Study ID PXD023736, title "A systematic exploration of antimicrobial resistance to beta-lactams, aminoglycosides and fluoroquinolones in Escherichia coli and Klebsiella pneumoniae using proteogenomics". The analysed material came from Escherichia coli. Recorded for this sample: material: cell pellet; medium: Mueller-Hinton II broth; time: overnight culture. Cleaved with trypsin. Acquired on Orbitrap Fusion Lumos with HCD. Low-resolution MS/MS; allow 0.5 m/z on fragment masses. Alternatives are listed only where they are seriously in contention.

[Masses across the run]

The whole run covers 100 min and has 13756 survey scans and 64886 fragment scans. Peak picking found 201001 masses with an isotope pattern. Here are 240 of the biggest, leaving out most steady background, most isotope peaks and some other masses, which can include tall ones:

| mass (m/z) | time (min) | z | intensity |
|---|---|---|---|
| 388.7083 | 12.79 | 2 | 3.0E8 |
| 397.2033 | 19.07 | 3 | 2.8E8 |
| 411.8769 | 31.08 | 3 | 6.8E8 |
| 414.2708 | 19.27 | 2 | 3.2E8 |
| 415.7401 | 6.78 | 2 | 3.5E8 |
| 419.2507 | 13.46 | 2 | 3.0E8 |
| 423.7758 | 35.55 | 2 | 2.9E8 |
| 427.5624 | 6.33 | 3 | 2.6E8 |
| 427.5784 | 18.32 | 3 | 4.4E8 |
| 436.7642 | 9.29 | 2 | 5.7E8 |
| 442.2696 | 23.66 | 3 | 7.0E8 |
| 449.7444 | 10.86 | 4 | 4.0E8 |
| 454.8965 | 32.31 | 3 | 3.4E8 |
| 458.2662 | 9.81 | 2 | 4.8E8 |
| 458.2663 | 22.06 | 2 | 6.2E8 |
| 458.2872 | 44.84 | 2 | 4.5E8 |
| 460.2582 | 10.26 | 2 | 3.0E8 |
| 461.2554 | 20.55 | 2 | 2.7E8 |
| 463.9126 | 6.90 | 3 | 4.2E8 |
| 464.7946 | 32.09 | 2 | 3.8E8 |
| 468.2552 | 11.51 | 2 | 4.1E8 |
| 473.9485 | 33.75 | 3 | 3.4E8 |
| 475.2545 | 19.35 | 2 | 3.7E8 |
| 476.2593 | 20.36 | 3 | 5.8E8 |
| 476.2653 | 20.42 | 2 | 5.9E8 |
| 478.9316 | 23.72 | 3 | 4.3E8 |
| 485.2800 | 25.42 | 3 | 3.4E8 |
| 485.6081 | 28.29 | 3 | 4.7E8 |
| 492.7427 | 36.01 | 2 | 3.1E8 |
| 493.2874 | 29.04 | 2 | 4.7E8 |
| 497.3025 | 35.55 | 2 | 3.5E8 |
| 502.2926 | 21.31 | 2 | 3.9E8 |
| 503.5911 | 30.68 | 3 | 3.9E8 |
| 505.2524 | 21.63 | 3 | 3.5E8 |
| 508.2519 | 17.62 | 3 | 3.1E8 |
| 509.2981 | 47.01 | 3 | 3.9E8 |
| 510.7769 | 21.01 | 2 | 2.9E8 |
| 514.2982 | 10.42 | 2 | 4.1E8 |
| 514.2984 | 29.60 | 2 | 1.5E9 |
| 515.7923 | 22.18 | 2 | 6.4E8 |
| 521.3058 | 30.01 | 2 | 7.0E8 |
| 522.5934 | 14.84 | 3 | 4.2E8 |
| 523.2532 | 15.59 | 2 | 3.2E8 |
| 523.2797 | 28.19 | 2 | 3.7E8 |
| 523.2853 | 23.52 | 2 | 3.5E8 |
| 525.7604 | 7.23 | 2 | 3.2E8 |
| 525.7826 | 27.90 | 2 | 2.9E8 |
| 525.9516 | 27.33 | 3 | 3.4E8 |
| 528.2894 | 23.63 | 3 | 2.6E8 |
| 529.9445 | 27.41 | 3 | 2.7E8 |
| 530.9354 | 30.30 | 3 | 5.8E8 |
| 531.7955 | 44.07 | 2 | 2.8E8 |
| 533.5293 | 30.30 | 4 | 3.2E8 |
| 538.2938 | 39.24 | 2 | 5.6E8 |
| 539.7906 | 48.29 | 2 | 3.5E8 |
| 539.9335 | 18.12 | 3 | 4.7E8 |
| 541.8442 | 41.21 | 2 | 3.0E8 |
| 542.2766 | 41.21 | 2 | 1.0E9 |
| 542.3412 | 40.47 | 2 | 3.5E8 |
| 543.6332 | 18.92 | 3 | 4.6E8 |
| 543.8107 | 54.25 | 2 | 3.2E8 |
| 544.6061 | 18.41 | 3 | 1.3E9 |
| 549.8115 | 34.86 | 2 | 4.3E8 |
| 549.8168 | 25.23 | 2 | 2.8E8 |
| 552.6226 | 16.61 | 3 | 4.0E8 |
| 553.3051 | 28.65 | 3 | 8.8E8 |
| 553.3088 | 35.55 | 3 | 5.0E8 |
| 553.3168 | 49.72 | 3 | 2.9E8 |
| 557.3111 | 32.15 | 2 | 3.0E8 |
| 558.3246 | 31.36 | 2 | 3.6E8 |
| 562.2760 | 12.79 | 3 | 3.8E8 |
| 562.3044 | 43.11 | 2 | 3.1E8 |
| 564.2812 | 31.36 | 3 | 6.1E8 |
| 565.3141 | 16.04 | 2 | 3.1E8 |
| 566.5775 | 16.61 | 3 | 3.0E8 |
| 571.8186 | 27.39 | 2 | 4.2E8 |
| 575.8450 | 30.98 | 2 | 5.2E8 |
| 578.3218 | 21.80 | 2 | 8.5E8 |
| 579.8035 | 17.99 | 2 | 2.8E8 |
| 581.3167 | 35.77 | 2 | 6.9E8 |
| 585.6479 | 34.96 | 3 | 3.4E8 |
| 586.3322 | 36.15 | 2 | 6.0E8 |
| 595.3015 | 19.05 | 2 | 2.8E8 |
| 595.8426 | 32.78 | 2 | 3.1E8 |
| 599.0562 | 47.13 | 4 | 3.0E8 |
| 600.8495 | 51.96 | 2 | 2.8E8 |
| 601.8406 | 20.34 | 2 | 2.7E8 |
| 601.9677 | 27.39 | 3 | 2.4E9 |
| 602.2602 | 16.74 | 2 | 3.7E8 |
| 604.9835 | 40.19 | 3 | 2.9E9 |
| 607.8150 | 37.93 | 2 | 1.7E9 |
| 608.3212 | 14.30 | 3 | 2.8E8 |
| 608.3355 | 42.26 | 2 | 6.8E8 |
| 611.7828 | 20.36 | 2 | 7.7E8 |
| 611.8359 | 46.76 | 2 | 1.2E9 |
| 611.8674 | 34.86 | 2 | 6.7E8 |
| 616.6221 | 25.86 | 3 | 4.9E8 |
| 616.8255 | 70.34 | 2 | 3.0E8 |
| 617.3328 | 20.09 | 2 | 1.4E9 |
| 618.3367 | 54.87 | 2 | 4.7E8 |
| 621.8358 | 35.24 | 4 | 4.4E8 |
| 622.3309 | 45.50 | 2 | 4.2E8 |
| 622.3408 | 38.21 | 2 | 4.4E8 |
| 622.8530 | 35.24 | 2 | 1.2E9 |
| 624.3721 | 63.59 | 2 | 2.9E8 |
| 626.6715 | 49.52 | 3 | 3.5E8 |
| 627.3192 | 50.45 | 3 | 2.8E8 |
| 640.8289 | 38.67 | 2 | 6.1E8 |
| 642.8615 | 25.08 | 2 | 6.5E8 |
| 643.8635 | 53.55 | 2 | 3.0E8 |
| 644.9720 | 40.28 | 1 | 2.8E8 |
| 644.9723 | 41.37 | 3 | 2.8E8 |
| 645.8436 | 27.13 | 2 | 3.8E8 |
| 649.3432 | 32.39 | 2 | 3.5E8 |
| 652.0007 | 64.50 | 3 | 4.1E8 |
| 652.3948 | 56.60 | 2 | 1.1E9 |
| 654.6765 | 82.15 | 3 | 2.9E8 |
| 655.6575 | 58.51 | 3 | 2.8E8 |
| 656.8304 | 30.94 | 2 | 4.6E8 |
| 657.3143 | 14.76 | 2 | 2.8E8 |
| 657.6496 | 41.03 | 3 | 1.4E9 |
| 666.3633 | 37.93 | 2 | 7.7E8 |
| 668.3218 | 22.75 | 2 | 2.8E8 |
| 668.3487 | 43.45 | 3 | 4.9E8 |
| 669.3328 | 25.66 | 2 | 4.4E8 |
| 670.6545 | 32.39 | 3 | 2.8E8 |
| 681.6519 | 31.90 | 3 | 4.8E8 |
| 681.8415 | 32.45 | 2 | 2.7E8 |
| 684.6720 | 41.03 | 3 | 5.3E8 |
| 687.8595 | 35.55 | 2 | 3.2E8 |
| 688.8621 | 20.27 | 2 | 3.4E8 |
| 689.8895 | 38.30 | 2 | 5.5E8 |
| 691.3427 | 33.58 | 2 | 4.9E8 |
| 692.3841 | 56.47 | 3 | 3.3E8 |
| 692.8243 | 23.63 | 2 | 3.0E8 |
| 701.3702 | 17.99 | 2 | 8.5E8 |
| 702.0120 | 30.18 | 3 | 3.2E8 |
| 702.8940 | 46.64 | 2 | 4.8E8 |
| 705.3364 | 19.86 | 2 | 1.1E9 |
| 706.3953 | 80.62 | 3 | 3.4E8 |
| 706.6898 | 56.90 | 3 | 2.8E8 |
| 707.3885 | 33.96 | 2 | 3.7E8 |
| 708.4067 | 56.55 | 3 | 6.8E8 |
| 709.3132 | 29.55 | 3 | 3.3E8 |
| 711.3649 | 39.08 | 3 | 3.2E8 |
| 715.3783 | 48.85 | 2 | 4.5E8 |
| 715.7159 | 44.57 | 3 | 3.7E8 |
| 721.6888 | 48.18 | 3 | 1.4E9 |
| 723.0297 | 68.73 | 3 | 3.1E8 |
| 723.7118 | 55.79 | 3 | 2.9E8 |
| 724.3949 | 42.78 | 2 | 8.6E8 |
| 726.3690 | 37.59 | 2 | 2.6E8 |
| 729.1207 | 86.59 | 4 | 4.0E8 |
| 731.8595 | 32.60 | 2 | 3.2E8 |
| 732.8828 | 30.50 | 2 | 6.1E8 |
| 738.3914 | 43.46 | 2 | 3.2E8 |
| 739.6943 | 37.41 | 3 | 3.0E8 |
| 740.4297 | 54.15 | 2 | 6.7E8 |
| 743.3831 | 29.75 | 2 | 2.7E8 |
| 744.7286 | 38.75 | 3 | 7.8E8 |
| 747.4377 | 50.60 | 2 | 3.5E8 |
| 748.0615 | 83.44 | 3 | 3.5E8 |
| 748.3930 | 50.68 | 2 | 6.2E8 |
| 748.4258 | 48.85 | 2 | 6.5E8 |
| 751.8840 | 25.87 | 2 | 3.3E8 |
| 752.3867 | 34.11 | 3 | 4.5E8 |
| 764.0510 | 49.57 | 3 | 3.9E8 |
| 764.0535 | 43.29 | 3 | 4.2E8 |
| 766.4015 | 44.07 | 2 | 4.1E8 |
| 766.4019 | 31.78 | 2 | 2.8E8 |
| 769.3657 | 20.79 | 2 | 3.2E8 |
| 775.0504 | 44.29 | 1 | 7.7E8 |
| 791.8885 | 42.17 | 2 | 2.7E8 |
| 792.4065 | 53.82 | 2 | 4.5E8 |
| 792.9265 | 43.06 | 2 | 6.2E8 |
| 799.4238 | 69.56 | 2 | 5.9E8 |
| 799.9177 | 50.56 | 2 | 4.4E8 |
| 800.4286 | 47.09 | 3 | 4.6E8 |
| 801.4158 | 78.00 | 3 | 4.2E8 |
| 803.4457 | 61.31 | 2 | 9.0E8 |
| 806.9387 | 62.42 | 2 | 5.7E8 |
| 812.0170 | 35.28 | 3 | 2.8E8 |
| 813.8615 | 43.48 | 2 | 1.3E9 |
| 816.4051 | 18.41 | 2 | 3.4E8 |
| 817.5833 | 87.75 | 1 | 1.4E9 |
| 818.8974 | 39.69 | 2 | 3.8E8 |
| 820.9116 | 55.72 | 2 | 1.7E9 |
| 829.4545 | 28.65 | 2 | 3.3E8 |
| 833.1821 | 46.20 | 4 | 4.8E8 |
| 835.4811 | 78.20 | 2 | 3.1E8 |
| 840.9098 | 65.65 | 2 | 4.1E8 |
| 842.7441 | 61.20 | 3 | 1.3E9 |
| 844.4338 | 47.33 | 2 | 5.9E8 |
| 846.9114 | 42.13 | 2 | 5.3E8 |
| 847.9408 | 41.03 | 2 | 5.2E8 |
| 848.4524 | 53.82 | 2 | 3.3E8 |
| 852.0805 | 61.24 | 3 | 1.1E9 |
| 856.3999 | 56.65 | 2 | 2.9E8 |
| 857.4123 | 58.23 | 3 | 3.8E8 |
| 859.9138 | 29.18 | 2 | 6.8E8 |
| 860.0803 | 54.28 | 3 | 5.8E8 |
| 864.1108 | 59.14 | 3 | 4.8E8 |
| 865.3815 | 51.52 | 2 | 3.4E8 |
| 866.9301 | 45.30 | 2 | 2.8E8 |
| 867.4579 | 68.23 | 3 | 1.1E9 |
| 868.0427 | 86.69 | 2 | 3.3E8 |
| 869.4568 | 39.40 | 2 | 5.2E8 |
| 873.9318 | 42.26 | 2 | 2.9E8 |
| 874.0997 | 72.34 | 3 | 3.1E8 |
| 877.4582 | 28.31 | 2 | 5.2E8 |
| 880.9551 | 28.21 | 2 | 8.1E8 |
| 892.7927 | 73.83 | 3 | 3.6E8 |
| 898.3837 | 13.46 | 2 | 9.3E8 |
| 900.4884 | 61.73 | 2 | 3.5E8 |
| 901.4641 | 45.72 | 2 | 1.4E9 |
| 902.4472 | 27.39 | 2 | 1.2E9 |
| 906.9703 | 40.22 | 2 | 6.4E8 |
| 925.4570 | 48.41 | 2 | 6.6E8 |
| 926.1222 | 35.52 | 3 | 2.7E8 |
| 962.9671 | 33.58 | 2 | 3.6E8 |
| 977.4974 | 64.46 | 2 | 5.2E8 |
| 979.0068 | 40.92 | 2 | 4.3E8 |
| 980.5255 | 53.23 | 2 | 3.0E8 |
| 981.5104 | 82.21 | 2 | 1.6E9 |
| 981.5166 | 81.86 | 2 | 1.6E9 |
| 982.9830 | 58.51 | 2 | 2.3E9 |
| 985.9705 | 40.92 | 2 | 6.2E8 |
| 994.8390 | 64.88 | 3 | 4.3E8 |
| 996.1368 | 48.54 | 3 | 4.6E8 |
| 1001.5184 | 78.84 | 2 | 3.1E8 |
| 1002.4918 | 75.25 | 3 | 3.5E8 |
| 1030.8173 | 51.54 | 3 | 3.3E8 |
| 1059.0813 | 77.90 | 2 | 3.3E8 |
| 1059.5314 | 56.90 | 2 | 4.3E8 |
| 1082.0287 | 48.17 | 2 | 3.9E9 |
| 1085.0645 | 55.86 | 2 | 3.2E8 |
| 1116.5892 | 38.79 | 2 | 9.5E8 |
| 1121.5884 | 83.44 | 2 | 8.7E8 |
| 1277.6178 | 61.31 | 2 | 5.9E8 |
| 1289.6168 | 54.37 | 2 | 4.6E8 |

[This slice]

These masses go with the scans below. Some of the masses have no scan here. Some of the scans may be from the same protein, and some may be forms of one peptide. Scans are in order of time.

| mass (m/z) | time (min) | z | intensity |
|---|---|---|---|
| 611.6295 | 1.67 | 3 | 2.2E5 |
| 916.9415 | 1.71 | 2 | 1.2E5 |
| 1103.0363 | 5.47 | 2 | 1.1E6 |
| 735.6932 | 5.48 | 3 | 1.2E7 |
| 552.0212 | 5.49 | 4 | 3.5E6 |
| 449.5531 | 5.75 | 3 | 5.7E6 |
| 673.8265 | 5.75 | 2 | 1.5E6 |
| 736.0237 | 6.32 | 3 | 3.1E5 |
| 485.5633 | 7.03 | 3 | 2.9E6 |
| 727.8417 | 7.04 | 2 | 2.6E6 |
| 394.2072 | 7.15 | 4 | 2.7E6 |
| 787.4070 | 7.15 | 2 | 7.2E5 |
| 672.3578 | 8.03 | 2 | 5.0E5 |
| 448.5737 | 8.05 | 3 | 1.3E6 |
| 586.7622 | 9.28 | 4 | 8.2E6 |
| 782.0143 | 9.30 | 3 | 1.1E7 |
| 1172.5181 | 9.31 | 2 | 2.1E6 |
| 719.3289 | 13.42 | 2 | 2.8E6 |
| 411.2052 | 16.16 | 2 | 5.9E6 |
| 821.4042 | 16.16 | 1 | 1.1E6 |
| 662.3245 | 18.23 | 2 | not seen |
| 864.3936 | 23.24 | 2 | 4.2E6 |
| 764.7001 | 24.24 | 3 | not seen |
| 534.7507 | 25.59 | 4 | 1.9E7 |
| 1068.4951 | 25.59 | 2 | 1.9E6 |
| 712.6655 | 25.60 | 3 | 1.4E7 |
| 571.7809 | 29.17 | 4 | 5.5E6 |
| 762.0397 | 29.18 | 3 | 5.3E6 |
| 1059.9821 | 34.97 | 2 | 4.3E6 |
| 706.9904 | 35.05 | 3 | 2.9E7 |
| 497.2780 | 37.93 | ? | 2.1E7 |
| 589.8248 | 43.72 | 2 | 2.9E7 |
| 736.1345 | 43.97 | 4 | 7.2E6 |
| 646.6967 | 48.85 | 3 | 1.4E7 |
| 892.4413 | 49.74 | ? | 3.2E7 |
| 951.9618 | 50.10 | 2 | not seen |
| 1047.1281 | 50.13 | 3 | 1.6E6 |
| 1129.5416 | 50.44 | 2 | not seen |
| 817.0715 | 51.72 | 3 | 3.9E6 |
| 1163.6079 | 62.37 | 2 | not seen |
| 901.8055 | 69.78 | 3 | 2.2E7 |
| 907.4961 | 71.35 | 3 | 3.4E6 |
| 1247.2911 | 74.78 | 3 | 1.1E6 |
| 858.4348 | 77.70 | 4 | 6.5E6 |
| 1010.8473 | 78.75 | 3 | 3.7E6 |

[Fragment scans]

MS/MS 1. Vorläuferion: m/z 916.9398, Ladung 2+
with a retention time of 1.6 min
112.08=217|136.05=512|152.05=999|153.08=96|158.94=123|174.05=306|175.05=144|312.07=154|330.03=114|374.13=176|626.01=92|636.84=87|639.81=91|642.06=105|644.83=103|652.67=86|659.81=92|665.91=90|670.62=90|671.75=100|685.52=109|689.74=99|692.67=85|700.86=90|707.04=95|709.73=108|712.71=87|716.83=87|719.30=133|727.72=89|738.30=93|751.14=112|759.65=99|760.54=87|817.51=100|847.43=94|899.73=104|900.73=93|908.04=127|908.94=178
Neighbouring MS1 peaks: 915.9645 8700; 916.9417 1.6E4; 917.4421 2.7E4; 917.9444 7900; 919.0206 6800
Assignments:
- y3 +AKR, 374.13
- y6 +TED, 719.30
- y7 +K, 847.43
- y14++, 817.51
- parent-H2O++, 908.04
Best match: QADTNQEQAKTEDAKR
P(correct): 99%
From: Sec-independent protein translocase protein TatA (tatA, P69430)

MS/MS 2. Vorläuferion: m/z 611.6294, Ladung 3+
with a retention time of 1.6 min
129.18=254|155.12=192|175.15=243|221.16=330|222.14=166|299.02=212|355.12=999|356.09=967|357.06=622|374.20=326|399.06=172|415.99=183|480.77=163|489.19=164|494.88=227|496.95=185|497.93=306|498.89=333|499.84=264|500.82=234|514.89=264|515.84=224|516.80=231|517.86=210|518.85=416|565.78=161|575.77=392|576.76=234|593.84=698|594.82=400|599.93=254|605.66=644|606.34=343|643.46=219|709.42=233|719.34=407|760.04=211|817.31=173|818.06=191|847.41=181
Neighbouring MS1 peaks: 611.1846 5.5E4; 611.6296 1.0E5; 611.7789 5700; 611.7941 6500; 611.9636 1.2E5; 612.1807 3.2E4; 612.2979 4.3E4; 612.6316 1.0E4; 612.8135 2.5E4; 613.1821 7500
The same neutral mass as scan 1, at another charge and at about the same time. Shared peaks include scan 1's y3, y6, y7 and y14++.
Assignments:
- y1 +R, 175.15
- y3 +AK, 374.20
- y4 +D, 489.19
- y6 +TE, 719.34
- y7 +K, 847.41
- y12++, 709.42
- y13++ +T, 760.04
- y14++ +D, 817.31
- b4, 415.99
- y9-H2O++, 514.89
- y11-H2O++, 643.46
- b4-NH3, 399.06
- parent-H2O+++, 605.66
Best match: QADTNQEQAKTEDAKR
P(correct): 99%
From: Sec-independent protein translocase protein TatA (tatA, P69430)

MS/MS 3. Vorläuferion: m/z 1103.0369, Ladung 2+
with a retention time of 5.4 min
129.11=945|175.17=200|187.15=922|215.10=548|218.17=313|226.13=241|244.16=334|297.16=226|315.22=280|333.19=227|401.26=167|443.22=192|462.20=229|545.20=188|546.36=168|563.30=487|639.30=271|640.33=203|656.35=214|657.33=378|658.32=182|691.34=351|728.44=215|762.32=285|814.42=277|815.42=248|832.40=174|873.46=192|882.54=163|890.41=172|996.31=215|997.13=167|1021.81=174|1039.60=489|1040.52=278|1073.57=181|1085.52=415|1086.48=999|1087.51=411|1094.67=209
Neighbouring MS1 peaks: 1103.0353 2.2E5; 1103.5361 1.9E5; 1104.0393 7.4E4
Assignments:
- y2 +AK, 218.17
- y3 +D, 333.19
- y4 +E, 462.20
- y5 +T, 563.30
- y6 +K, 691.34
- y7 +A, 762.32
- y8 +Q, 890.41
- b2 +TI, 215.10
- b4 +AD, 401.26
- b6 +KQ, 657.33
- b7 +A, 728.44
- y1-H2O, 129.11
- y3-H2O, 315.22
- y5-H2O, 545.20
- y8-NH3, 873.46
- b6-H2O, 639.30
- a2, 187.15
- b6 iso1, 658.32
Best match: TIADKQADTNQEQAKTEDAK
P(correct): 99%
From: Sec-independent protein translocase protein TatA (tatA, P69430)

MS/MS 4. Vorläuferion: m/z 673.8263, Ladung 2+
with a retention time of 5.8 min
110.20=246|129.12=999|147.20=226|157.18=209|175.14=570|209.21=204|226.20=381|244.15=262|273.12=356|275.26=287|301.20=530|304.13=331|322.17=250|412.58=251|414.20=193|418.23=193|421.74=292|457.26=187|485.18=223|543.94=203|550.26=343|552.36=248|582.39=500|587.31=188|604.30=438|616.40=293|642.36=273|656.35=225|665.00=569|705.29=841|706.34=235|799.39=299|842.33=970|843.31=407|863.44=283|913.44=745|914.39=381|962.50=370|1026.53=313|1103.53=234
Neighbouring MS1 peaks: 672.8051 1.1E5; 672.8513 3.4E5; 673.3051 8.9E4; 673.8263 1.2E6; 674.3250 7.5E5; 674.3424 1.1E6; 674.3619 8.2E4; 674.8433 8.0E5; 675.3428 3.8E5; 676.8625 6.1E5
Assignments:
- y1 +R, 175.14
- y3 +QD, 418.23
- y5 +SV, 604.30
- y6 +T, 705.29
- y7 +H, 842.33
- y7++, 421.74
- y8 +A, 913.44
- y8++, 457.26
- y9 +W[+3.9949], 1103.53
- y9++, 552.36
- y10++ +K, 616.40
- b2 +DK, 244.15
- b5 +W[+3.9949]AH, 642.36
- y1-H2O, 157.18
- y2-NH3, 273.12
- y5-NH3, 587.31
- b2-H2O, 226.20
- parent-H2O++, 665.00
- immonium H, 110.20
- y6 iso1, 706.34
- y7 iso1, 843.31
- y8 iso1, 914.39
Best match: DKW[+3.9949]AHTSVQDR
P(correct): 90%
From: Aldehyde dehydrogenase B (aldB, P37685)

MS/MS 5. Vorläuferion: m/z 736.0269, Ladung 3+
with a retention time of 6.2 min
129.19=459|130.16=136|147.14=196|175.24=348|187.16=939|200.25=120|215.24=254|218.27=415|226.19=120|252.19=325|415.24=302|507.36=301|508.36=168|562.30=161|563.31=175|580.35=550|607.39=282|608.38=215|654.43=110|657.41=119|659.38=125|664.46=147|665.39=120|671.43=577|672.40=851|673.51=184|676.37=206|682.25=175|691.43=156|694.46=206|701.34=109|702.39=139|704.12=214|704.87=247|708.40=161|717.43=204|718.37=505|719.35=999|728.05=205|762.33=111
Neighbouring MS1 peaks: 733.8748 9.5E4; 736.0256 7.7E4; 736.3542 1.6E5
Assignments:
- y1 +K, 147.14
- y2 +A, 218.27
- y5 +TED, 563.31
- y6 +K, 691.43
- y7 +A, 762.33
- y12++, 682.25
- y18+++, 664.46
- y19+++ +I, 702.39
- b2 +TI, 215.24
- b6, 657.41
- y1-H2O, 129.19
- y2-H2O, 200.25
- a2, 187.16
Best match: TIADKQADTNQEQAKTEDAK with an M+1 precursor
P(correct): 80%
From: Sec-independent protein translocase protein TatA (tatA, P69430), if the peptide is right

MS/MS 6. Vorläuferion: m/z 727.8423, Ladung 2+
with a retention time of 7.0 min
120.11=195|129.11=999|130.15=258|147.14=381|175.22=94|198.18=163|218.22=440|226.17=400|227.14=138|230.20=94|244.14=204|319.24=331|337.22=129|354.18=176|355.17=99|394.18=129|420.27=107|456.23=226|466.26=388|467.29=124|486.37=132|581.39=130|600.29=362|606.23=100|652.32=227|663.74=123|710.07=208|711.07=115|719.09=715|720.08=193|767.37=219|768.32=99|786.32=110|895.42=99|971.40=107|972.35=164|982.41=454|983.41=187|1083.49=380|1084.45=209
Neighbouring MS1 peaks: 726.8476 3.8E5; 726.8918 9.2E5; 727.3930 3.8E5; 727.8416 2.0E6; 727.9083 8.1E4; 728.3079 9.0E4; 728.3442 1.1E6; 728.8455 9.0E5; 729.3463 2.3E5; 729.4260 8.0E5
Assignments:
- y1 +K, 147.14
- y2 +A, 218.22
- y3 +T, 319.24
- y4 +F, 466.26
- y5 +D, 581.39
- y6 +A, 652.32
- y7 +D, 767.37
- y8 +Q, 895.42
- y9 +S, 982.41
- y10 +T, 1083.49
- y11++ +K, 606.23
- y12++ +D, 663.74
- b2 +QD, 244.14
- y1-H2O, 129.11
- b2-H2O, 226.17
- b3-H2O, 354.18
- b4-NH3, 456.23
- b7-NH3, 786.32
- b9-H2O, 971.40
- b9-NH3, 972.35
- parent-H2O++, 719.09
- immonium F, 120.11
- y4 iso1, 467.29
- y7 iso1, 768.32
- y9 iso1, 983.41
- y10 iso1, 1084.45
Best match: QDKTSQDADFTAK
P(correct): 99%
From: Sec-independent protein translocase protein TatA (tatA, P69430)

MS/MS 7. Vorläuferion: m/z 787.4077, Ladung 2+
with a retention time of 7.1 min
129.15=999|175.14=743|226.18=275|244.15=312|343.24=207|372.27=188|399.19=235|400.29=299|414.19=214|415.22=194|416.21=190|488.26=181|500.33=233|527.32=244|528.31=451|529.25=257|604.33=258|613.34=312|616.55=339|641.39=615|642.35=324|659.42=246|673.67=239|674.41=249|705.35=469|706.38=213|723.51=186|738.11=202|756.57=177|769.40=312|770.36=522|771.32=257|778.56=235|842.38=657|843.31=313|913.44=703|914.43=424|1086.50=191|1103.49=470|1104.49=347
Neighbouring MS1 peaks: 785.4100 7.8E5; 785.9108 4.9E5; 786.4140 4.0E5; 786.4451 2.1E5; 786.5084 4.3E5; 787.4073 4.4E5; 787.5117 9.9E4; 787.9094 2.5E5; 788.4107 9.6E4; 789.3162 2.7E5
Relative to scan 4, this peptide measures about 227.16 Da heavier. Shared peaks include that scan's y1, y5, y6, y7, y8, y9 and y10++.
Assignments:
- y1 +R, 175.14
- y5, 604.33
- y6 +T, 705.35
- y7 +H, 842.38
- y8 +A, 913.44
- y9 +W[+3.9949], 1103.49
- y10++ +K, 616.55
- y12++ +KD, 738.11
- b3 +VKD, 343.24
- y4-NH3, 500.33
- y9-NH3, 1086.50
- parent-H2O++, 778.56
- y6 iso1, 706.38
- y7 iso1, 843.31
- y8 iso1, 914.43
- y9 iso1, 1104.49
Best match: VKDKW[+3.9949]AHTSVQDR
P(correct): 90%
From: Aldehyde dehydrogenase B (aldB, P37685)

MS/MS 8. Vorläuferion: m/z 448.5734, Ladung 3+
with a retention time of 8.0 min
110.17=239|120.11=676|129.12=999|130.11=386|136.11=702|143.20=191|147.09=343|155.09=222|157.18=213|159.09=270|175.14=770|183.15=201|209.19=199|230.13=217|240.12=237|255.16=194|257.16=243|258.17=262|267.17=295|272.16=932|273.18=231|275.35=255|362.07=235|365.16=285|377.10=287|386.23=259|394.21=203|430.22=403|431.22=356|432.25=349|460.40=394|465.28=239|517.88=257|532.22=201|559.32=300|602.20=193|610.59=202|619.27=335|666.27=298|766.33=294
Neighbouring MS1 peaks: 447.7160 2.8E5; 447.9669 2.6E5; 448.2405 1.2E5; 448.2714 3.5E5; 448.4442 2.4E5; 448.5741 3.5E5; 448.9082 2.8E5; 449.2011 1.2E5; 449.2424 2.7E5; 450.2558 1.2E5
Assignments:
- y1 +K, 147.09
- y4 +EQQ, 532.22
- y5 +S, 619.27
- y6 +F, 766.33
- b2 +KQ, 257.16
- b3 +H, 394.21
- b4 +A, 465.28
- y2-NH3, 258.17
- y3-NH3, 386.23
- b2-NH3, 240.12
- b3-NH3, 377.10
- y1-H2O or b2++, 129.12
- immonium H, 110.17
- immonium F, 120.11
Best match: KQHALFSEQQK
P(correct): 99%
From: Regulatory ATPase RavA (ravA, P31473)

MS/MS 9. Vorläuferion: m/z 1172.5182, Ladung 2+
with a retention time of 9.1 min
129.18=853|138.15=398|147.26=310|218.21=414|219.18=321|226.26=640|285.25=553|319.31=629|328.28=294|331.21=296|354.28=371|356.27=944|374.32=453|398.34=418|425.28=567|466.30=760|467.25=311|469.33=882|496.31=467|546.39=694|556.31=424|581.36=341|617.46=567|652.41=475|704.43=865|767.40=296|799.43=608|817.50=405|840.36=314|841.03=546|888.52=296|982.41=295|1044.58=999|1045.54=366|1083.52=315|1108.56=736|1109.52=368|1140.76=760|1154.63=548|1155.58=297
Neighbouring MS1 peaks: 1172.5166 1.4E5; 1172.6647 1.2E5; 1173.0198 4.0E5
Compared with scan 6, the neutral mass is about 889.35 Da heavier. The peaks in common include that scan's y2, y3, y4, y5, y6, y7, y9 and y10.
Assignments:
- y1 +K, 147.26
- y2 +A, 218.21
- y3 +T, 319.31
- y4 +F, 466.30
- y5 +D, 581.36
- y6 +A, 652.41
- y7 +D, 767.40
- y9 +SQ, 982.41
- y10 +T, 1083.52
- y1-H2O, 129.18
- y4 iso1, 467.25
Best match: AM[+15.9949]SDDEPKQDKTSQDADFTAK
P(correct): 99%
From: Sec-independent protein translocase protein TatA (tatA, P69430)

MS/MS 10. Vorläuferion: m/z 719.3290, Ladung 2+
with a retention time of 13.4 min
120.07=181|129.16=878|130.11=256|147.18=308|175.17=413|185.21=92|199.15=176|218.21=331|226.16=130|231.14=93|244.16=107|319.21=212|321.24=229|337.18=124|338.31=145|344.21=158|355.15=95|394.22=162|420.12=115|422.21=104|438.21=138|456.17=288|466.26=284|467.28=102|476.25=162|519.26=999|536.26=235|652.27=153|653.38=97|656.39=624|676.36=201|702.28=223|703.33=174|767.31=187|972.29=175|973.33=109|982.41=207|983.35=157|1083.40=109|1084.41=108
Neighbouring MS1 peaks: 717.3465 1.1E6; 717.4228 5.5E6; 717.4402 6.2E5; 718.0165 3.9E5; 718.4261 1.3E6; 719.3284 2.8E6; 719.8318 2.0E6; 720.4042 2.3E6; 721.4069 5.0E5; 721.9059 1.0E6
Relative to scan 6, the neutral mass is about 17.03 Da lighter. The peaks in common include that scan's y1, y2, y3, y4, y6, y7, y9 and y10.
Assignments:
- y1 +K, 147.18
- y2 +A, 218.21
- y3 +T, 319.21
- y4 +F, 466.26
- y6 +AD, 652.27
- y7 +D, 767.31
- y9 +SQ, 982.41
- y10 +T, 1083.40
- b3 +[-17.0265]-QDK, 355.15
- b4 +T, 456.17
- b9, 972.29
- y1-H2O, 129.16
- b3-H2O, 337.18
- b4-H2O, 438.21
- a2, 199.15
- immonium F, 120.07
- y4 iso1, 467.28
- b9 iso1, 973.33
- y9 iso1, 983.35
Best match: [-17.0265]-QDKTSQDADFTAK
P(correct): 99%
From: Sec-independent protein translocase protein TatA (tatA, P69430)

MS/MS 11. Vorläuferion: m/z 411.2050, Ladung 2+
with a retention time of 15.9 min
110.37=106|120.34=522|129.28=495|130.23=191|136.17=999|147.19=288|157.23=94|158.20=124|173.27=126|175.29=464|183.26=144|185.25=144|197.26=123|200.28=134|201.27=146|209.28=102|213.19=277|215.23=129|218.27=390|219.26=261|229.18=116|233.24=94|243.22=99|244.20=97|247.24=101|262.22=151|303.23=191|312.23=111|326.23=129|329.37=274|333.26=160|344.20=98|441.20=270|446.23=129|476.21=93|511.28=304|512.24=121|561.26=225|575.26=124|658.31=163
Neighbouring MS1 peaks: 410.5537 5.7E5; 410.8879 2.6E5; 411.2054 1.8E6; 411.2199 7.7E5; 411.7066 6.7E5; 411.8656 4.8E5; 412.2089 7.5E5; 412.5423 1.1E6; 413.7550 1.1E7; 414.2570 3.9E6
Assignments:
- y1 +K, 147.19
- y2 +A, 218.27
- y3 +D, 333.26
- y4 +L, 446.23
- y5 +D, 561.26
- y6 +P, 658.31
- y1-H2O, 129.28
- b2-H2O, 243.22
- a2, 233.24
Best match: YPDLDAK
P(correct): 98%
From: Aspartate--ammonia ligase (asnA, P63624)

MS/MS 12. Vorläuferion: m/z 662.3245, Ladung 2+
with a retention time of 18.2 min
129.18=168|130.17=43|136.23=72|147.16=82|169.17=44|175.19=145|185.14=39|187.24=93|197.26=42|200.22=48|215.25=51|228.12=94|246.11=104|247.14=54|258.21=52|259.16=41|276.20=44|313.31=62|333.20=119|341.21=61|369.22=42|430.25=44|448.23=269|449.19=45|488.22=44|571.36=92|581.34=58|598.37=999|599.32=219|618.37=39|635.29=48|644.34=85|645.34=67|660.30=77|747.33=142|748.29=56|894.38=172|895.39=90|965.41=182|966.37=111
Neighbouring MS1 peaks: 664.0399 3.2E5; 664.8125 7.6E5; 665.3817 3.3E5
Assignments:
- y1 +R, 175.19
- y3 +HG, 369.22
- y6 +GAY, 660.30
- y7 +S, 747.33
- y8 +F, 894.38
- y9 +A, 965.41
- b3 +SGT, 246.11
- b5 +IA, 430.25
- y11-H2O++, 581.34
- b3-H2O, 228.12
- b4-H2O, 341.21
- y7 iso1, 748.29
- y8 iso1, 895.39
- y9 iso1, 966.37
Best match: SGTIAFSGAYHGR
P(correct): 99%
From: 4-aminobutyrate aminotransferase GabT (gabT, P22256)

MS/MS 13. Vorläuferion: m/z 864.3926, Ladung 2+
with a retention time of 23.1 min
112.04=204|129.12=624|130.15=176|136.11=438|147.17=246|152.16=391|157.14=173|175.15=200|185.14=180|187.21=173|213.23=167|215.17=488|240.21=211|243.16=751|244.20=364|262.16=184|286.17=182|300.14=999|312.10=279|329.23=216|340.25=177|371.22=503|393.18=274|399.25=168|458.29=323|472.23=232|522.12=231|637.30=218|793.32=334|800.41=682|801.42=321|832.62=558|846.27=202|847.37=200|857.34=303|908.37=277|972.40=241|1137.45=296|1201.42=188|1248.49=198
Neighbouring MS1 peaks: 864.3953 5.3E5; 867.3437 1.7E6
Assignments:
- y1 +K, 147.17
- y3 +M[+15.9949]V, 393.18
- y4 +E, 522.12
- y5 +D, 637.30
- y6 +Y, 800.41
- y7 +G, 857.34
- y8 +D, 972.40
- y10 +TQ, 1201.42
- b2 +LE, 243.16
- b3 +G, 300.14
- b4 +V, 399.25
- y1-H2O, 129.12
- a2, 215.17
- a4, 371.22
- immonium Y, 136.11
- y6 iso1, 801.42
Best match: LEGVQTQDGYDEM[+15.9949]VK
P(correct): 99%
From: Intermembrane transport lipoprotein PqiC (pqiC, P0AB10)

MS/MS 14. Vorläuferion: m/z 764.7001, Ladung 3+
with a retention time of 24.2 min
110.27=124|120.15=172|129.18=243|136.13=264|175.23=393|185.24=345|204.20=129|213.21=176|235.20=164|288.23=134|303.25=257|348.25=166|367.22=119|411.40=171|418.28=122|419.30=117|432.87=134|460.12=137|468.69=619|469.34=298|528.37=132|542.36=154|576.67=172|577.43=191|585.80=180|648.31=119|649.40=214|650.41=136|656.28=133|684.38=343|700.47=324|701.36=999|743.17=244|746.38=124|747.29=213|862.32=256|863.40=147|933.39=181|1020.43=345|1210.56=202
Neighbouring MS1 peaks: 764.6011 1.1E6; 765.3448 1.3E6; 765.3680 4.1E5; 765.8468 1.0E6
Assignments:
- y5++, 348.25
- b6, 684.38
- b7++ +H, 411.40
- b8++ +D, 468.69
- b9++ +F, 542.36
- b10++ +S, 585.80
- b14++, 743.17
- a5, 528.37
- a1 or y1-H2O, 129.18
- immonium H, 110.27
- immonium F, 120.15
- immonium Y, 136.13
Best match: RQTLGQHDFSAGEGLYTHM[+15.9949]K
P(correct): 90%
From: Aspartate--ammonia ligase (asnA, P63624)

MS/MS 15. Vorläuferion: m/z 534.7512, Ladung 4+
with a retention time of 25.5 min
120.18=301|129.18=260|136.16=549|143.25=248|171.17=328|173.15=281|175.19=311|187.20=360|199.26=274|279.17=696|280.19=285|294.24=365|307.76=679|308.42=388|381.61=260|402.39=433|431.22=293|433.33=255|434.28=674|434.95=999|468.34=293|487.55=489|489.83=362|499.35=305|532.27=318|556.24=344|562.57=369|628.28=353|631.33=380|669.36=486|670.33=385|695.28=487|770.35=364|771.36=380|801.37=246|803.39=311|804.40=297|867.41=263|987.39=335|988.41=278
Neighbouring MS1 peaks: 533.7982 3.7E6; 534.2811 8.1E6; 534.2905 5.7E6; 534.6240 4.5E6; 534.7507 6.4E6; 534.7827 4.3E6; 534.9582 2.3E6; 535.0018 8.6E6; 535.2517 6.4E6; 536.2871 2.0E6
Assignments:
- y2 +M[+15.9949]K, 294.24
- y3 +H, 431.22
- y4 +T, 532.27
- y5 +Y, 695.28
- y7++ +GL, 433.33
- y1-H2O, 129.18
- immonium F, 120.18
- immonium Y, 136.16
Best match: QTLGQHDFSAGEGLYTHM[+15.9949]K
P(correct): 90%
From: Aspartate--ammonia ligase (asnA, P63624)

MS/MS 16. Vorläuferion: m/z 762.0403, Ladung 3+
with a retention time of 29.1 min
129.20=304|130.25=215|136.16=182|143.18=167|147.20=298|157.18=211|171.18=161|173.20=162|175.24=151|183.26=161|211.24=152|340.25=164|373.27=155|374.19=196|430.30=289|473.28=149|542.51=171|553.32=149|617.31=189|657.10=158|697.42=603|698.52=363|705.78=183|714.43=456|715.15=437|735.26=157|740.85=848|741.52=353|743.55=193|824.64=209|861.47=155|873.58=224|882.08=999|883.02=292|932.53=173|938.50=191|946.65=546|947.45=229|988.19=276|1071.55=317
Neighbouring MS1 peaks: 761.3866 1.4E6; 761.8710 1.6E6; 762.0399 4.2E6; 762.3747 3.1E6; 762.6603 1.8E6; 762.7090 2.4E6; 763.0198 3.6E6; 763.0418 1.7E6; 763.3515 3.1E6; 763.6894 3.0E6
Assignments:
- y1 +K, 147.20
- y12++, 715.15
- y13++ +G, 743.55
- b9++, 542.51
- b11++ +TQ, 657.10
- b12++ +D, 714.43
- b14++ +GY, 824.64
- b15++ +D, 882.08
- b16++ +E, 946.65
- b8-NH3, 938.50
- a1, 129.20
- a3, 373.27
- immonium Y, 136.16
Best match: RPFRLEGVQTQDGYDEM[+15.9949]VK
P(correct): 99%
From: Intermembrane transport lipoprotein PqiC (pqiC, P0AB10)

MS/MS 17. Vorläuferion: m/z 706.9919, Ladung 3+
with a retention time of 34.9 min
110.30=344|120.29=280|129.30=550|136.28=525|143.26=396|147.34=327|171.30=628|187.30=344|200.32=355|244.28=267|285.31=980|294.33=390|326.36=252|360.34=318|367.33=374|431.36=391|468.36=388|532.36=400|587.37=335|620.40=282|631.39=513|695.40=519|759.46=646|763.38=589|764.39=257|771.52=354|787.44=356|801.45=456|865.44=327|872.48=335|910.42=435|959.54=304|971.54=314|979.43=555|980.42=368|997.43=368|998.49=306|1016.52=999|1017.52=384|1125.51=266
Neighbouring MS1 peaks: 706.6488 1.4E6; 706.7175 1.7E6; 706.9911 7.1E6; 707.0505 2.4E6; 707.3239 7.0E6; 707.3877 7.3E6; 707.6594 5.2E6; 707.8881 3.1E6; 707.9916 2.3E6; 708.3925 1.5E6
Compared with scan 15, this peptide measures about 17.02 Da lighter. The peaks in common include scan 15's y2, y3, y4 and y5.
Assignments:
- y1 +K, 147.34
- y2 +M[+15.9949], 294.33
- y3 +H, 431.36
- y4 +T, 532.36
- y5 +Y, 695.40
- y7 +GL, 865.44
- b3 +[-17.0265]-QTL, 326.36
- b7, 763.38
- b8 +F, 910.42
- b9 +S, 997.43
- b11 +AG, 1125.51
- a6, 620.40
- immonium H, 110.30
- immonium F, 120.29
- immonium Y, 136.28
- b7 iso1, 764.39
Best match: [-17.0265]-QTLGQHDFSAGEGLYTHM[+15.9949]K
P(correct): 99%
From: Aspartate--ammonia ligase (asnA, P63624)

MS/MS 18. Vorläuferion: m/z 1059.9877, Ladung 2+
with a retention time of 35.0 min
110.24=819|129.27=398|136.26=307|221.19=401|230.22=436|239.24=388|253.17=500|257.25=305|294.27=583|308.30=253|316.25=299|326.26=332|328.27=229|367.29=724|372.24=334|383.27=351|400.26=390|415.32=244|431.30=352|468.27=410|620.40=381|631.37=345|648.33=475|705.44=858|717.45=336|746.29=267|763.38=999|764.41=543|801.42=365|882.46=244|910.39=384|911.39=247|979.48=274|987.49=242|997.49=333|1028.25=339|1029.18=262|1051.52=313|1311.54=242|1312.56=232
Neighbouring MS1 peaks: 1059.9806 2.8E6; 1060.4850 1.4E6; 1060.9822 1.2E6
The same neutral mass as scan 17, in a different charge state and at about the same time. Shared peaks include scan 17's b3, b7, b8, b9, y2 and y3.
Assignments:
- y2 +M[+15.9949]K, 294.27
- y3 +H, 431.30
- y9, 1051.52
- b3 +[-17.0265]-QTL, 326.26
- b4 +G, 383.27
- b6 +QH, 648.33
- b7 +D, 763.38
- b8 +F, 910.39
- b9 +S, 997.49
- b13, 1311.54
- b3-H2O, 308.30
- b6-NH3, 631.37
- b7-NH3, 746.29
- b9-H2O, 979.48
- a6, 620.40
- a8, 882.46
- immonium H, 110.24
- immonium Y, 136.26
- b7 iso1, 764.41
- b8 iso1, 911.39
- b13 iso1, 1312.56
Best match: [-17.0265]-QTLGQHDFSAGEGLYTHM[+15.9949]K
P(correct): 90%
From: Aspartate--ammonia ligase (asnA, P63624)

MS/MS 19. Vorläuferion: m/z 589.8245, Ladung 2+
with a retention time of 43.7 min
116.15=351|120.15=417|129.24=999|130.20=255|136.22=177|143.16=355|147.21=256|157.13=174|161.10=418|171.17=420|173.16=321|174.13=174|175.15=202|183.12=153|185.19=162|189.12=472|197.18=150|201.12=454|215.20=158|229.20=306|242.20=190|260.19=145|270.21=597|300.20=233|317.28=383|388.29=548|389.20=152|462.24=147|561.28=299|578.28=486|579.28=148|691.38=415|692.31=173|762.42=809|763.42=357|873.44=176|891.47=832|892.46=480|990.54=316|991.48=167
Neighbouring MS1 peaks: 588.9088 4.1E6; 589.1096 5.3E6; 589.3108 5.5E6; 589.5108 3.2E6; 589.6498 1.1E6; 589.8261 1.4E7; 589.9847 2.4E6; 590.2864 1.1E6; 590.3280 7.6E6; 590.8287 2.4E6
Assignments:
- y1 +K, 147.21
- y2 +I, 260.19
- y3 +G, 317.28
- y4 +A, 388.29
- y5 +W[+3.9949], 578.28
- y6 +I, 691.38
- y7 +A, 762.42
- y8 +E, 891.47
- y9 +V, 990.54
- b2 +ST, 189.12
- y2-H2O, 242.20
- y3-NH3, 300.20
- y5-NH3, 561.28
- y8-H2O, 873.44
- b3-H2O, 270.21
- a2, 161.10
- y5 iso1, 579.28
- y6 iso1, 692.31
- y7 iso1, 763.42
- y8 iso1, 892.46
- y9 iso1, 991.48
Best match: STVEAIW[+3.9949]AGIK
P(correct): 90%
From: Aspartate--ammonia ligase (asnA, P63624)

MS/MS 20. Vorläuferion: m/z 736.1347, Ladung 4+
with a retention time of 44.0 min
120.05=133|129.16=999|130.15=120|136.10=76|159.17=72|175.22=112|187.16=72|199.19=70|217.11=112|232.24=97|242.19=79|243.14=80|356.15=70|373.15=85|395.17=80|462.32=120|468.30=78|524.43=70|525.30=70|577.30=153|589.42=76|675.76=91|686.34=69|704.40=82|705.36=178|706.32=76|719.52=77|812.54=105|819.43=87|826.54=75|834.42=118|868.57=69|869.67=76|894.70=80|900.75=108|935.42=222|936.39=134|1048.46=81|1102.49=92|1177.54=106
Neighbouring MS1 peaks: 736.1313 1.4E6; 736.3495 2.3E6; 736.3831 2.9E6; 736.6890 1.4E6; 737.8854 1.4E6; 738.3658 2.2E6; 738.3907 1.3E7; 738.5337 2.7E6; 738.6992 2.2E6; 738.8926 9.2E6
Assignments:
- y1 +R, 175.22
- y6, 719.52
- y23+++, 900.75
- b2 +KL, 242.19
- b4++ +LE, 243.14
- b12++, 705.36
- b14++ +LE, 826.54
- b5-NH3, 524.43
- immonium F, 120.05
- immonium Y, 136.10
Best match: KLLEGELKDGYYLEPTILFGQNNMR
P(correct): 60%
From: Aldehyde dehydrogenase B (aldB, P37685), if the peptide is right

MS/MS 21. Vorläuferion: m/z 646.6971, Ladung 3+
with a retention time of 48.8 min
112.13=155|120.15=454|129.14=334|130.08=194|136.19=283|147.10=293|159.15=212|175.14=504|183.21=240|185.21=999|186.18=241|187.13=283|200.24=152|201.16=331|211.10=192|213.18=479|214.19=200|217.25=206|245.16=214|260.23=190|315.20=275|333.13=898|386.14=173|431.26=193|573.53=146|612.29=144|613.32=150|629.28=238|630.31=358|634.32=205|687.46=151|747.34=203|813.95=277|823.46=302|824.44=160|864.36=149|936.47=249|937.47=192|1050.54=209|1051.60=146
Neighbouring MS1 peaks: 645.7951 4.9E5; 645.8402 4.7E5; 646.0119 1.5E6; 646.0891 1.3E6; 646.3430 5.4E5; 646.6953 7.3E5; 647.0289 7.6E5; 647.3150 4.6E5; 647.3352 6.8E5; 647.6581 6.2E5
Assignments:
- y1 +K, 147.10
- y2 +I, 260.23
- y3++ +L, 187.13
- y7, 823.46
- y9 +LN, 1050.54
- y14++, 813.95
- b2 +VI, 213.18
- b4++ +VS, 200.24
- y1-H2O, 129.14
- a2, 185.21
- a7, 747.34
- y7 iso1, 824.44
- y9 iso1, 1051.60
Best match: VIVSGEW[+3.9949]LLNHQGQLIK
P(correct): 80%
From: Intermembrane transport lipoprotein PqiC (pqiC, P0AB10), if the peptide is right

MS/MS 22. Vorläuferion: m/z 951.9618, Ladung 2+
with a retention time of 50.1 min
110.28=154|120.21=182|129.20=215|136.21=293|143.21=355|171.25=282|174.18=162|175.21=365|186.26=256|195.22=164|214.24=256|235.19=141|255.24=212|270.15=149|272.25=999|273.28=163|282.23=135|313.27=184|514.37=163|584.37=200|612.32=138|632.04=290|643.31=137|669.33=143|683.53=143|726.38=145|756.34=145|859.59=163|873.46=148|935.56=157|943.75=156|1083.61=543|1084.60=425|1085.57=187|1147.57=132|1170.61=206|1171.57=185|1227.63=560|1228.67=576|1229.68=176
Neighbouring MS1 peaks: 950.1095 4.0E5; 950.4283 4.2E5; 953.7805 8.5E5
Assignments:
- y1 +R, 175.21
- y2 +P, 272.25
- y4 +IE, 514.37
- y5 +E, 643.31
- y9, 1147.57
- b2 +GI, 171.25
- b5 +W[+3.9949]NH, 612.32
- b6 +G, 669.33
- b7 +S, 756.34
- y2-NH3, 255.24
- a2, 143.21
- a5, 584.37
- immonium H, 110.28
- immonium F, 120.21
Best match: GIW[+3.9949]NHGSPLFM[+15.9949]EIEPR
P(correct): 85%
From: Nucleoside-specific channel-forming protein Tsx (tsx, P0A928)

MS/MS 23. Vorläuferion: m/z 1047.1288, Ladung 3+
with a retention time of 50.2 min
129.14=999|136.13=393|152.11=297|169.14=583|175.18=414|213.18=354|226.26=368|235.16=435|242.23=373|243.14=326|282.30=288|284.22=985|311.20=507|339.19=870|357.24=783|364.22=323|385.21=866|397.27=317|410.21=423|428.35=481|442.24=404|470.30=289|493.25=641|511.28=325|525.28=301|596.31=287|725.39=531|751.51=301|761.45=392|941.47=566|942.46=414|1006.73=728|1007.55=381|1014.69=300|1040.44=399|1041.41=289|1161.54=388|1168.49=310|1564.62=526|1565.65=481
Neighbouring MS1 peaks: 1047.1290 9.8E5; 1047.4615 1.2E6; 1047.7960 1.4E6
Assignments:
- y1 +R, 175.18
- y4 +EYE, 596.31
- y5 +E, 725.39
- y7 +TD, 941.47
- y8 +V, 1040.44
- y9 +Q, 1168.49
- b2 +SM[+15.9949], 235.16
- immonium Y, 136.13
- y7 iso1, 942.46
- y8 iso1, 1041.41
Best match: SM[+15.9949]LTSQQDENDNPVPDALQVTDEEYER
P(correct): 90%
From: Regulatory ATPase RavA (ravA, P31473)

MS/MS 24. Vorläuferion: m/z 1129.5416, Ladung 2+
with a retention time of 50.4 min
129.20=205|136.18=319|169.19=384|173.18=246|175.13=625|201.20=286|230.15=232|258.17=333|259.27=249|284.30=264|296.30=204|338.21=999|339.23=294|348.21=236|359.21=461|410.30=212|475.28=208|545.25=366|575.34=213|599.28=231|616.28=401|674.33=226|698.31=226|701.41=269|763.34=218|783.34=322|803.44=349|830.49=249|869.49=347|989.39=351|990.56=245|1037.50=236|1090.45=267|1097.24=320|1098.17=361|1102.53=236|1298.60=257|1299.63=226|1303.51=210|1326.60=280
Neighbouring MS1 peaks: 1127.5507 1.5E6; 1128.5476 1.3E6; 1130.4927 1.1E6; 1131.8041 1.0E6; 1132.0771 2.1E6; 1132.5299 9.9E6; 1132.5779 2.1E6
Assignments:
- y1 +R, 175.13
- y6, 575.34
- y7 +V, 674.33
- y8 +E, 803.44
- y10 +AD, 989.39
- y11 +I, 1102.53
- y19++, 1037.50
- b7, 783.34
- a6, 698.31
- y10 iso1, 990.56
Best match: ALC[+57.0215]DEHGIM[+15.9949]LIADEVQSGAGR
P(correct): 90%
From: 4-aminobutyrate aminotransferase GabT (gabT, P22256)

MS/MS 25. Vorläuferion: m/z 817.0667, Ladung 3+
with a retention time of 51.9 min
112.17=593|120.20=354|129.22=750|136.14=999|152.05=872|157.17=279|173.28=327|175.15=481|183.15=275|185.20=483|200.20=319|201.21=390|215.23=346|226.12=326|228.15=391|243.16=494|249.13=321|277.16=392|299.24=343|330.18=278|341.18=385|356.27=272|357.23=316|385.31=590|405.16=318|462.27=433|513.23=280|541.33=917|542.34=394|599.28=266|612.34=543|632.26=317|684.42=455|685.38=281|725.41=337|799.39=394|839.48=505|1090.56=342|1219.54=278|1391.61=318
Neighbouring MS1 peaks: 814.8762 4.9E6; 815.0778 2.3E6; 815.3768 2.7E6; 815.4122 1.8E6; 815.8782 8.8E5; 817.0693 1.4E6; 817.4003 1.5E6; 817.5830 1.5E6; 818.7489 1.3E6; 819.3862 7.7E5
Assignments:
- y1 +R, 175.15
- y3 +PI, 385.31
- y4 +K, 513.23
- y6 +NG, 684.42
- y7 +D, 799.39
- y9 +TW[+3.9949], 1090.56
- y10 +E, 1219.54
- y12 +TA, 1391.61
- y19+++, 725.41
- b2 +M[+15.9949]E, 277.16
- b3 +Q, 405.16
- b5 +NL, 632.26
- y1-H2O, 157.17
- a1, 120.20
- a2, 249.13
Best match: M[+15.9949]EQNLELLATAETW[+3.9949]DNGKPIR
P(correct): 85%
From: Aldehyde dehydrogenase B (aldB, P37685)

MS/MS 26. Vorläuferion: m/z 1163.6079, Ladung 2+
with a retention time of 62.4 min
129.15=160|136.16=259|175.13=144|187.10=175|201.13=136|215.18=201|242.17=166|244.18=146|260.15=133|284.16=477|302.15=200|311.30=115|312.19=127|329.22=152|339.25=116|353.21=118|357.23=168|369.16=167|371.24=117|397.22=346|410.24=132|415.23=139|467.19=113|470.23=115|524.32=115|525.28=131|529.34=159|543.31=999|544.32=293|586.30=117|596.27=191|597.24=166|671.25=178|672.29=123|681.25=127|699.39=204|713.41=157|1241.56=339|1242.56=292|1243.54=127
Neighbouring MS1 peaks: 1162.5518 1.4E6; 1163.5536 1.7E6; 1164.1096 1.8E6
Assignments:
- y2 +IK, 260.15
- y7, 713.41
- y13, 1241.56
- b2 +DV, 215.18
- b3 +S, 302.15
- b4 +L, 415.23
- y1-H2O, 129.15
- y2-H2O, 242.17
- y3-H2O, 371.24
- b3-H2O, 284.16
- b4-H2O, 397.22
- a2, 187.10
- b5-H2O or y5-H2O, 525.28
- y5 or b5, 543.31
- y13 iso1, 1242.56
Best match: DVSLQGSTLALPGSSAEGLPGEIK
P(correct): 90%
From: Regulatory ATPase RavA (ravA, P31473)

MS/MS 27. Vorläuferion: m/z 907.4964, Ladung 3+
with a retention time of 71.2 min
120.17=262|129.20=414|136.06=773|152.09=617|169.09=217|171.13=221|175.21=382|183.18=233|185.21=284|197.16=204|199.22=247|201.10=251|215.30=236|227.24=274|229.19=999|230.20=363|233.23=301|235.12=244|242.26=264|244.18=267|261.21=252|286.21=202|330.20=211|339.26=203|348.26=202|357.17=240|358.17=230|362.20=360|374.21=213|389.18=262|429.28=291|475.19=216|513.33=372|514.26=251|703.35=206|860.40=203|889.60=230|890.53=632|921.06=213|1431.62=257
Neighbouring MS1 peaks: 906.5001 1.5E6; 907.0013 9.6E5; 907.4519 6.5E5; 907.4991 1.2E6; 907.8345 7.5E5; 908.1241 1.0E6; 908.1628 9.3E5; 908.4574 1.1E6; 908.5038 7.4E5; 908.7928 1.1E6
Assignments:
- y1 +R, 175.21
- y5, 513.33
- y6 +W[+3.9949], 703.35
- y13, 1431.62
- b2 +LT, 215.30
- b3 +M[+15.9949], 362.20
- b4 +L, 475.19
- b2-H2O, 197.16
Best match: LTM[+15.9949]LLLQLPHIGQVQC[+57.0215]GVW[+3.9949]PAAVR
P(correct): 40%
From: Aspartate--ammonia ligase (asnA, P63624), if the peptide is right

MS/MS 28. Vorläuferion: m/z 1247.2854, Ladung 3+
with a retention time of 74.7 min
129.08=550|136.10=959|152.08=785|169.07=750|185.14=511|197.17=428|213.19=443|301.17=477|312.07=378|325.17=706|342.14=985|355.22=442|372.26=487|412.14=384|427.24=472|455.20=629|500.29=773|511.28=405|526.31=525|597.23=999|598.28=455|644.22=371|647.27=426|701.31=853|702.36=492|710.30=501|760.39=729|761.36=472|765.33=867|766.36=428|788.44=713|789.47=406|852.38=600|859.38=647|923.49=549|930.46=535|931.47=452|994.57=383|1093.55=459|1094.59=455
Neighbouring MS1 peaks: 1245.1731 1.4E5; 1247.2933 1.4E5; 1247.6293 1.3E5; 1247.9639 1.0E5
Assignments: none made
Best match: not identified

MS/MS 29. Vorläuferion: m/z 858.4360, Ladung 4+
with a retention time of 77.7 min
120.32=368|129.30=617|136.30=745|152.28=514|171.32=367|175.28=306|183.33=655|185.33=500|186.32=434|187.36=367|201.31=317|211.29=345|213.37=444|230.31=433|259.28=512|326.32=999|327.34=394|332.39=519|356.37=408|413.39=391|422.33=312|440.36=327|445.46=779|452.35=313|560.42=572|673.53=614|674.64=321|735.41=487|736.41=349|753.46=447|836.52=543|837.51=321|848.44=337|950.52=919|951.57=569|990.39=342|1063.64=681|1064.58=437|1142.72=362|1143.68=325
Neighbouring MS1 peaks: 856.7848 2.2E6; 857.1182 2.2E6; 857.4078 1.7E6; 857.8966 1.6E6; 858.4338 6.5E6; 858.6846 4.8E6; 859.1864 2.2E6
Assignments:
- y3 +GKK, 332.39
- y4 +I, 445.46
- y5 +D, 560.42
- y6 +I, 673.53
- y7 +Y, 836.52
- y8 +N, 950.52
- y9 +L, 1063.64
- y21++, 1142.72
- b3 +SGN, 259.28
- b4 +P, 356.37
- immonium Y, 136.30
- y6 iso1, 674.64
- y7 iso1, 837.51
- y8 iso1, 951.57
- y9 iso1, 1064.58
Best match: SGNPLDSVTQM[+15.9949]GAQVSHGQLETILNYIDIGKK with an M+1 precursor
P(correct): 45%
Other candidates: SGNPLDSVTQM[+15.9949]GAQVSHGQLETILN[+0.9840]YIDIGKK (prob. 10%); SGNPLDSVTQ[+0.9840]M[+15.9949]GAQVSHGQLETILNYIDIGKK (prob. 10%); SGN[+0.9840]PLDSVTQM[+15.9949]GAQVSHGQLETILNYIDIGKK (prob. 5%)
From: Aldehyde dehydrogenase B (aldB, P37685), if the peptide is right

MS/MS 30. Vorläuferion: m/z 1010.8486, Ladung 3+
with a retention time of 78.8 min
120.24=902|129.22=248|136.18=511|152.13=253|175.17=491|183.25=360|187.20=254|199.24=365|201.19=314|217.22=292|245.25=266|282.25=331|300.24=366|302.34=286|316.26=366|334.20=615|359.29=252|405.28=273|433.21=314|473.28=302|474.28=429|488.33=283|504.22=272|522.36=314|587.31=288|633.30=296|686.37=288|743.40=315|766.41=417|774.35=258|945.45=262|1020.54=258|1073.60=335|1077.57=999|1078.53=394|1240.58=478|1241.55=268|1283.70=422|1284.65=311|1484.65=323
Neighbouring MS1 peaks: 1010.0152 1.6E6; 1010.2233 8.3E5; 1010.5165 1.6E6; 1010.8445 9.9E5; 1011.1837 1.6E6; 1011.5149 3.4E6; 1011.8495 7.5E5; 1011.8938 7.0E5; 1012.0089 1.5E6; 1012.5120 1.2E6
Assignments:
- y3 +VLK, 359.29
- y4 +E, 488.33
- y7 +AAL, 743.40
- y10 +AC[+57.0215]V, 1073.60
- y12 +PI, 1283.70
- b2 +AE, 201.19
- b3 +V, 300.24
- b6 +M[+15.9949]DA, 633.30
- y1-H2O, 129.22
- immonium Y, 136.18
- y12 iso1, 1284.65
Best match: AEVM[+15.9949]DAVAPGGLGGTYAGNPIAC[+57.0215]VAALEVLK
P(correct): 90%
From: 4-aminobutyrate aminotransferase GabT (gabT, P22256)

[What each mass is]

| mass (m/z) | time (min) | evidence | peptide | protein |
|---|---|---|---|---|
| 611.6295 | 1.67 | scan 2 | QADTNQEQAKTEDAKR | tatA |
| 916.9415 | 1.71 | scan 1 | QADTNQEQAKTEDAKR | tatA |
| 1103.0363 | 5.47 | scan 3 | TIADKQADTNQEQAKTEDAK | tatA |
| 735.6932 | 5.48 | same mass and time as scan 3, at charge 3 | TIADKQADTNQEQAKTEDAK | tatA |
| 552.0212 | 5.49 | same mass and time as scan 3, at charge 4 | TIADKQADTNQEQAKTEDAK | tatA |
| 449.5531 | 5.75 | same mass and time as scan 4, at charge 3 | DKW[+3.9949]AHTSVQDR | aldB |
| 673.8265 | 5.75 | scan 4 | DKW[+3.9949]AHTSVQDR | aldB |
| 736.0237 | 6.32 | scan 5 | TIADKQADTNQEQAKTEDAK with an M+1 precursor (uncertain) | tatA, if the peptide is right |
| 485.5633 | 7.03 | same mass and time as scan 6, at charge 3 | QDKTSQDADFTAK | tatA |
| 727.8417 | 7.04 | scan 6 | QDKTSQDADFTAK | tatA |
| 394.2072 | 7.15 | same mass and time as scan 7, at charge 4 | VKDKW[+3.9949]AHTSVQDR | aldB |
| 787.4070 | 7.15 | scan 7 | VKDKW[+3.9949]AHTSVQDR | aldB |
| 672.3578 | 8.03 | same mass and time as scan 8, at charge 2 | KQHALFSEQQK | ravA |
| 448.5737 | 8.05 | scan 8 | KQHALFSEQQK | ravA |
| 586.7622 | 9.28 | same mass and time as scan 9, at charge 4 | AM[+15.9949]SDDEPKQDKTSQDADFTAK | tatA |
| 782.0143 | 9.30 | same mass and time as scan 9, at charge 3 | AM[+15.9949]SDDEPKQDKTSQDADFTAK | tatA |
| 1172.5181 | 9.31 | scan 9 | AM[+15.9949]SDDEPKQDKTSQDADFTAK | tatA |
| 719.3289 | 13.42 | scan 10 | [-17.0265]-QDKTSQDADFTAK | tatA |
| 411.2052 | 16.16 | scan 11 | YPDLDAK | asnA |
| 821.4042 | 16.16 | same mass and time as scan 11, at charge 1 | YPDLDAK | asnA |
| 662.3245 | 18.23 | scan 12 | SGTIAFSGAYHGR | gabT |
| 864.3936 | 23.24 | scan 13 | LEGVQTQDGYDEM[+15.9949]VK | pqiC |
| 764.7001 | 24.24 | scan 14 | RQTLGQHDFSAGEGLYTHM[+15.9949]K | asnA |
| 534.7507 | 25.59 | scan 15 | QTLGQHDFSAGEGLYTHM[+15.9949]K | asnA |
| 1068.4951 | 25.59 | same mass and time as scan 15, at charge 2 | QTLGQHDFSAGEGLYTHM[+15.9949]K | asnA |
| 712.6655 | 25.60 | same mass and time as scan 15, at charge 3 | QTLGQHDFSAGEGLYTHM[+15.9949]K | asnA |
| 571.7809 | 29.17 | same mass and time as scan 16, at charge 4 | RPFRLEGVQTQDGYDEM[+15.9949]VK | pqiC |
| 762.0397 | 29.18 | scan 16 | RPFRLEGVQTQDGYDEM[+15.9949]VK | pqiC |
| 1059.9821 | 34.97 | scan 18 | [-17.0265]-QTLGQHDFSAGEGLYTHM[+15.9949]K | asnA |
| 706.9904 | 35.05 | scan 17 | [-17.0265]-QTLGQHDFSAGEGLYTHM[+15.9949]K | asnA |
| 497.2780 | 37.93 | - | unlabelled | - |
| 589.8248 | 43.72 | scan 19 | STVEAIW[+3.9949]AGIK | asnA |
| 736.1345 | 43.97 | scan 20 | KLLEGELKDGYYLEPTILFGQNNMR (uncertain) | aldB, if the peptide is right |
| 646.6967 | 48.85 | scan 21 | VIVSGEW[+3.9949]LLNHQGQLIK (uncertain) | pqiC, if the peptide is right |
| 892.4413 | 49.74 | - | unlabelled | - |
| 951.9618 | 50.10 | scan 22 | GIW[+3.9949]NHGSPLFM[+15.9949]EIEPR | tsx |
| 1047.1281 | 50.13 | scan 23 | SM[+15.9949]LTSQQDENDNPVPDALQVTDEEYER | ravA |
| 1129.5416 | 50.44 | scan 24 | ALC[+57.0215]DEHGIM[+15.9949]LIADEVQSGAGR | gabT |
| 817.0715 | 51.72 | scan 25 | M[+15.9949]EQNLELLATAETW[+3.9949]DNGKPIR | aldB |
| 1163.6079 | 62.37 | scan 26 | DVSLQGSTLALPGSSAEGLPGEIK | ravA |
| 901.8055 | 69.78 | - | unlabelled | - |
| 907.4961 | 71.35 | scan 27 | LTM[+15.9949]LLLQLPHIGQVQC[+57.0215]GVW[+3.9949]PAAVR (only a guess) | asnA, if the peptide is right |
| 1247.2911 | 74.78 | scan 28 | unlabelled | - |
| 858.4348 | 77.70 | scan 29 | SGNPLDSVTQM[+15.9949]GAQVSHGQLETILNYIDIGKK with an M+1 precursor (only a guess) | aldB, if the peptide is right |
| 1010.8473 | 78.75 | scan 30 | AEVM[+15.9949]DAVAPGGLGGTYAGNPIAC[+57.0215]VAALEVLK | gabT |

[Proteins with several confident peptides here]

- Scans 1, 2, 3, 6, 9 and 10: 4 peptides of Sec-independent protein translocase protein TatA (tatA, P69430). These scans cover residues 42-83 of its 89 residues. Scan 5 may belong here too.
- Scans 4, 7 and 25: 3 peptides of Aldehyde dehydrogenase B (aldB, P37685). These scans cover residues 74-86 and 97-117 of its 512 residues. Scans 20 and 29 may belong here too.
- Scans 8, 23 and 26: 3 peptides of Regulatory ATPase RavA (ravA, P31473). These scans cover residues 188-214, 424-447 and 459-469 of its 498 residues.
- Scans 11, 14, 15, 17, 18 and 19: 4 peptides of Aspartate--ammonia ligase (asnA, P63624). These scans cover residues 78-97, 135-145 and 177-183 of its 330 residues. Scan 27 may belong here too.
- Scans 12, 24 and 30: 3 peptides of 4-aminobutyrate aminotransferase GabT (gabT, P22256). These scans cover residues 129-141, 227-247 and 283-313 of its 426 residues.
- Scans 13 and 16: 2 peptides of Intermembrane transport lipoprotein PqiC (pqiC, P0AB10). These scans cover residues 148-166 of its 187 residues. Scan 21 may belong here too.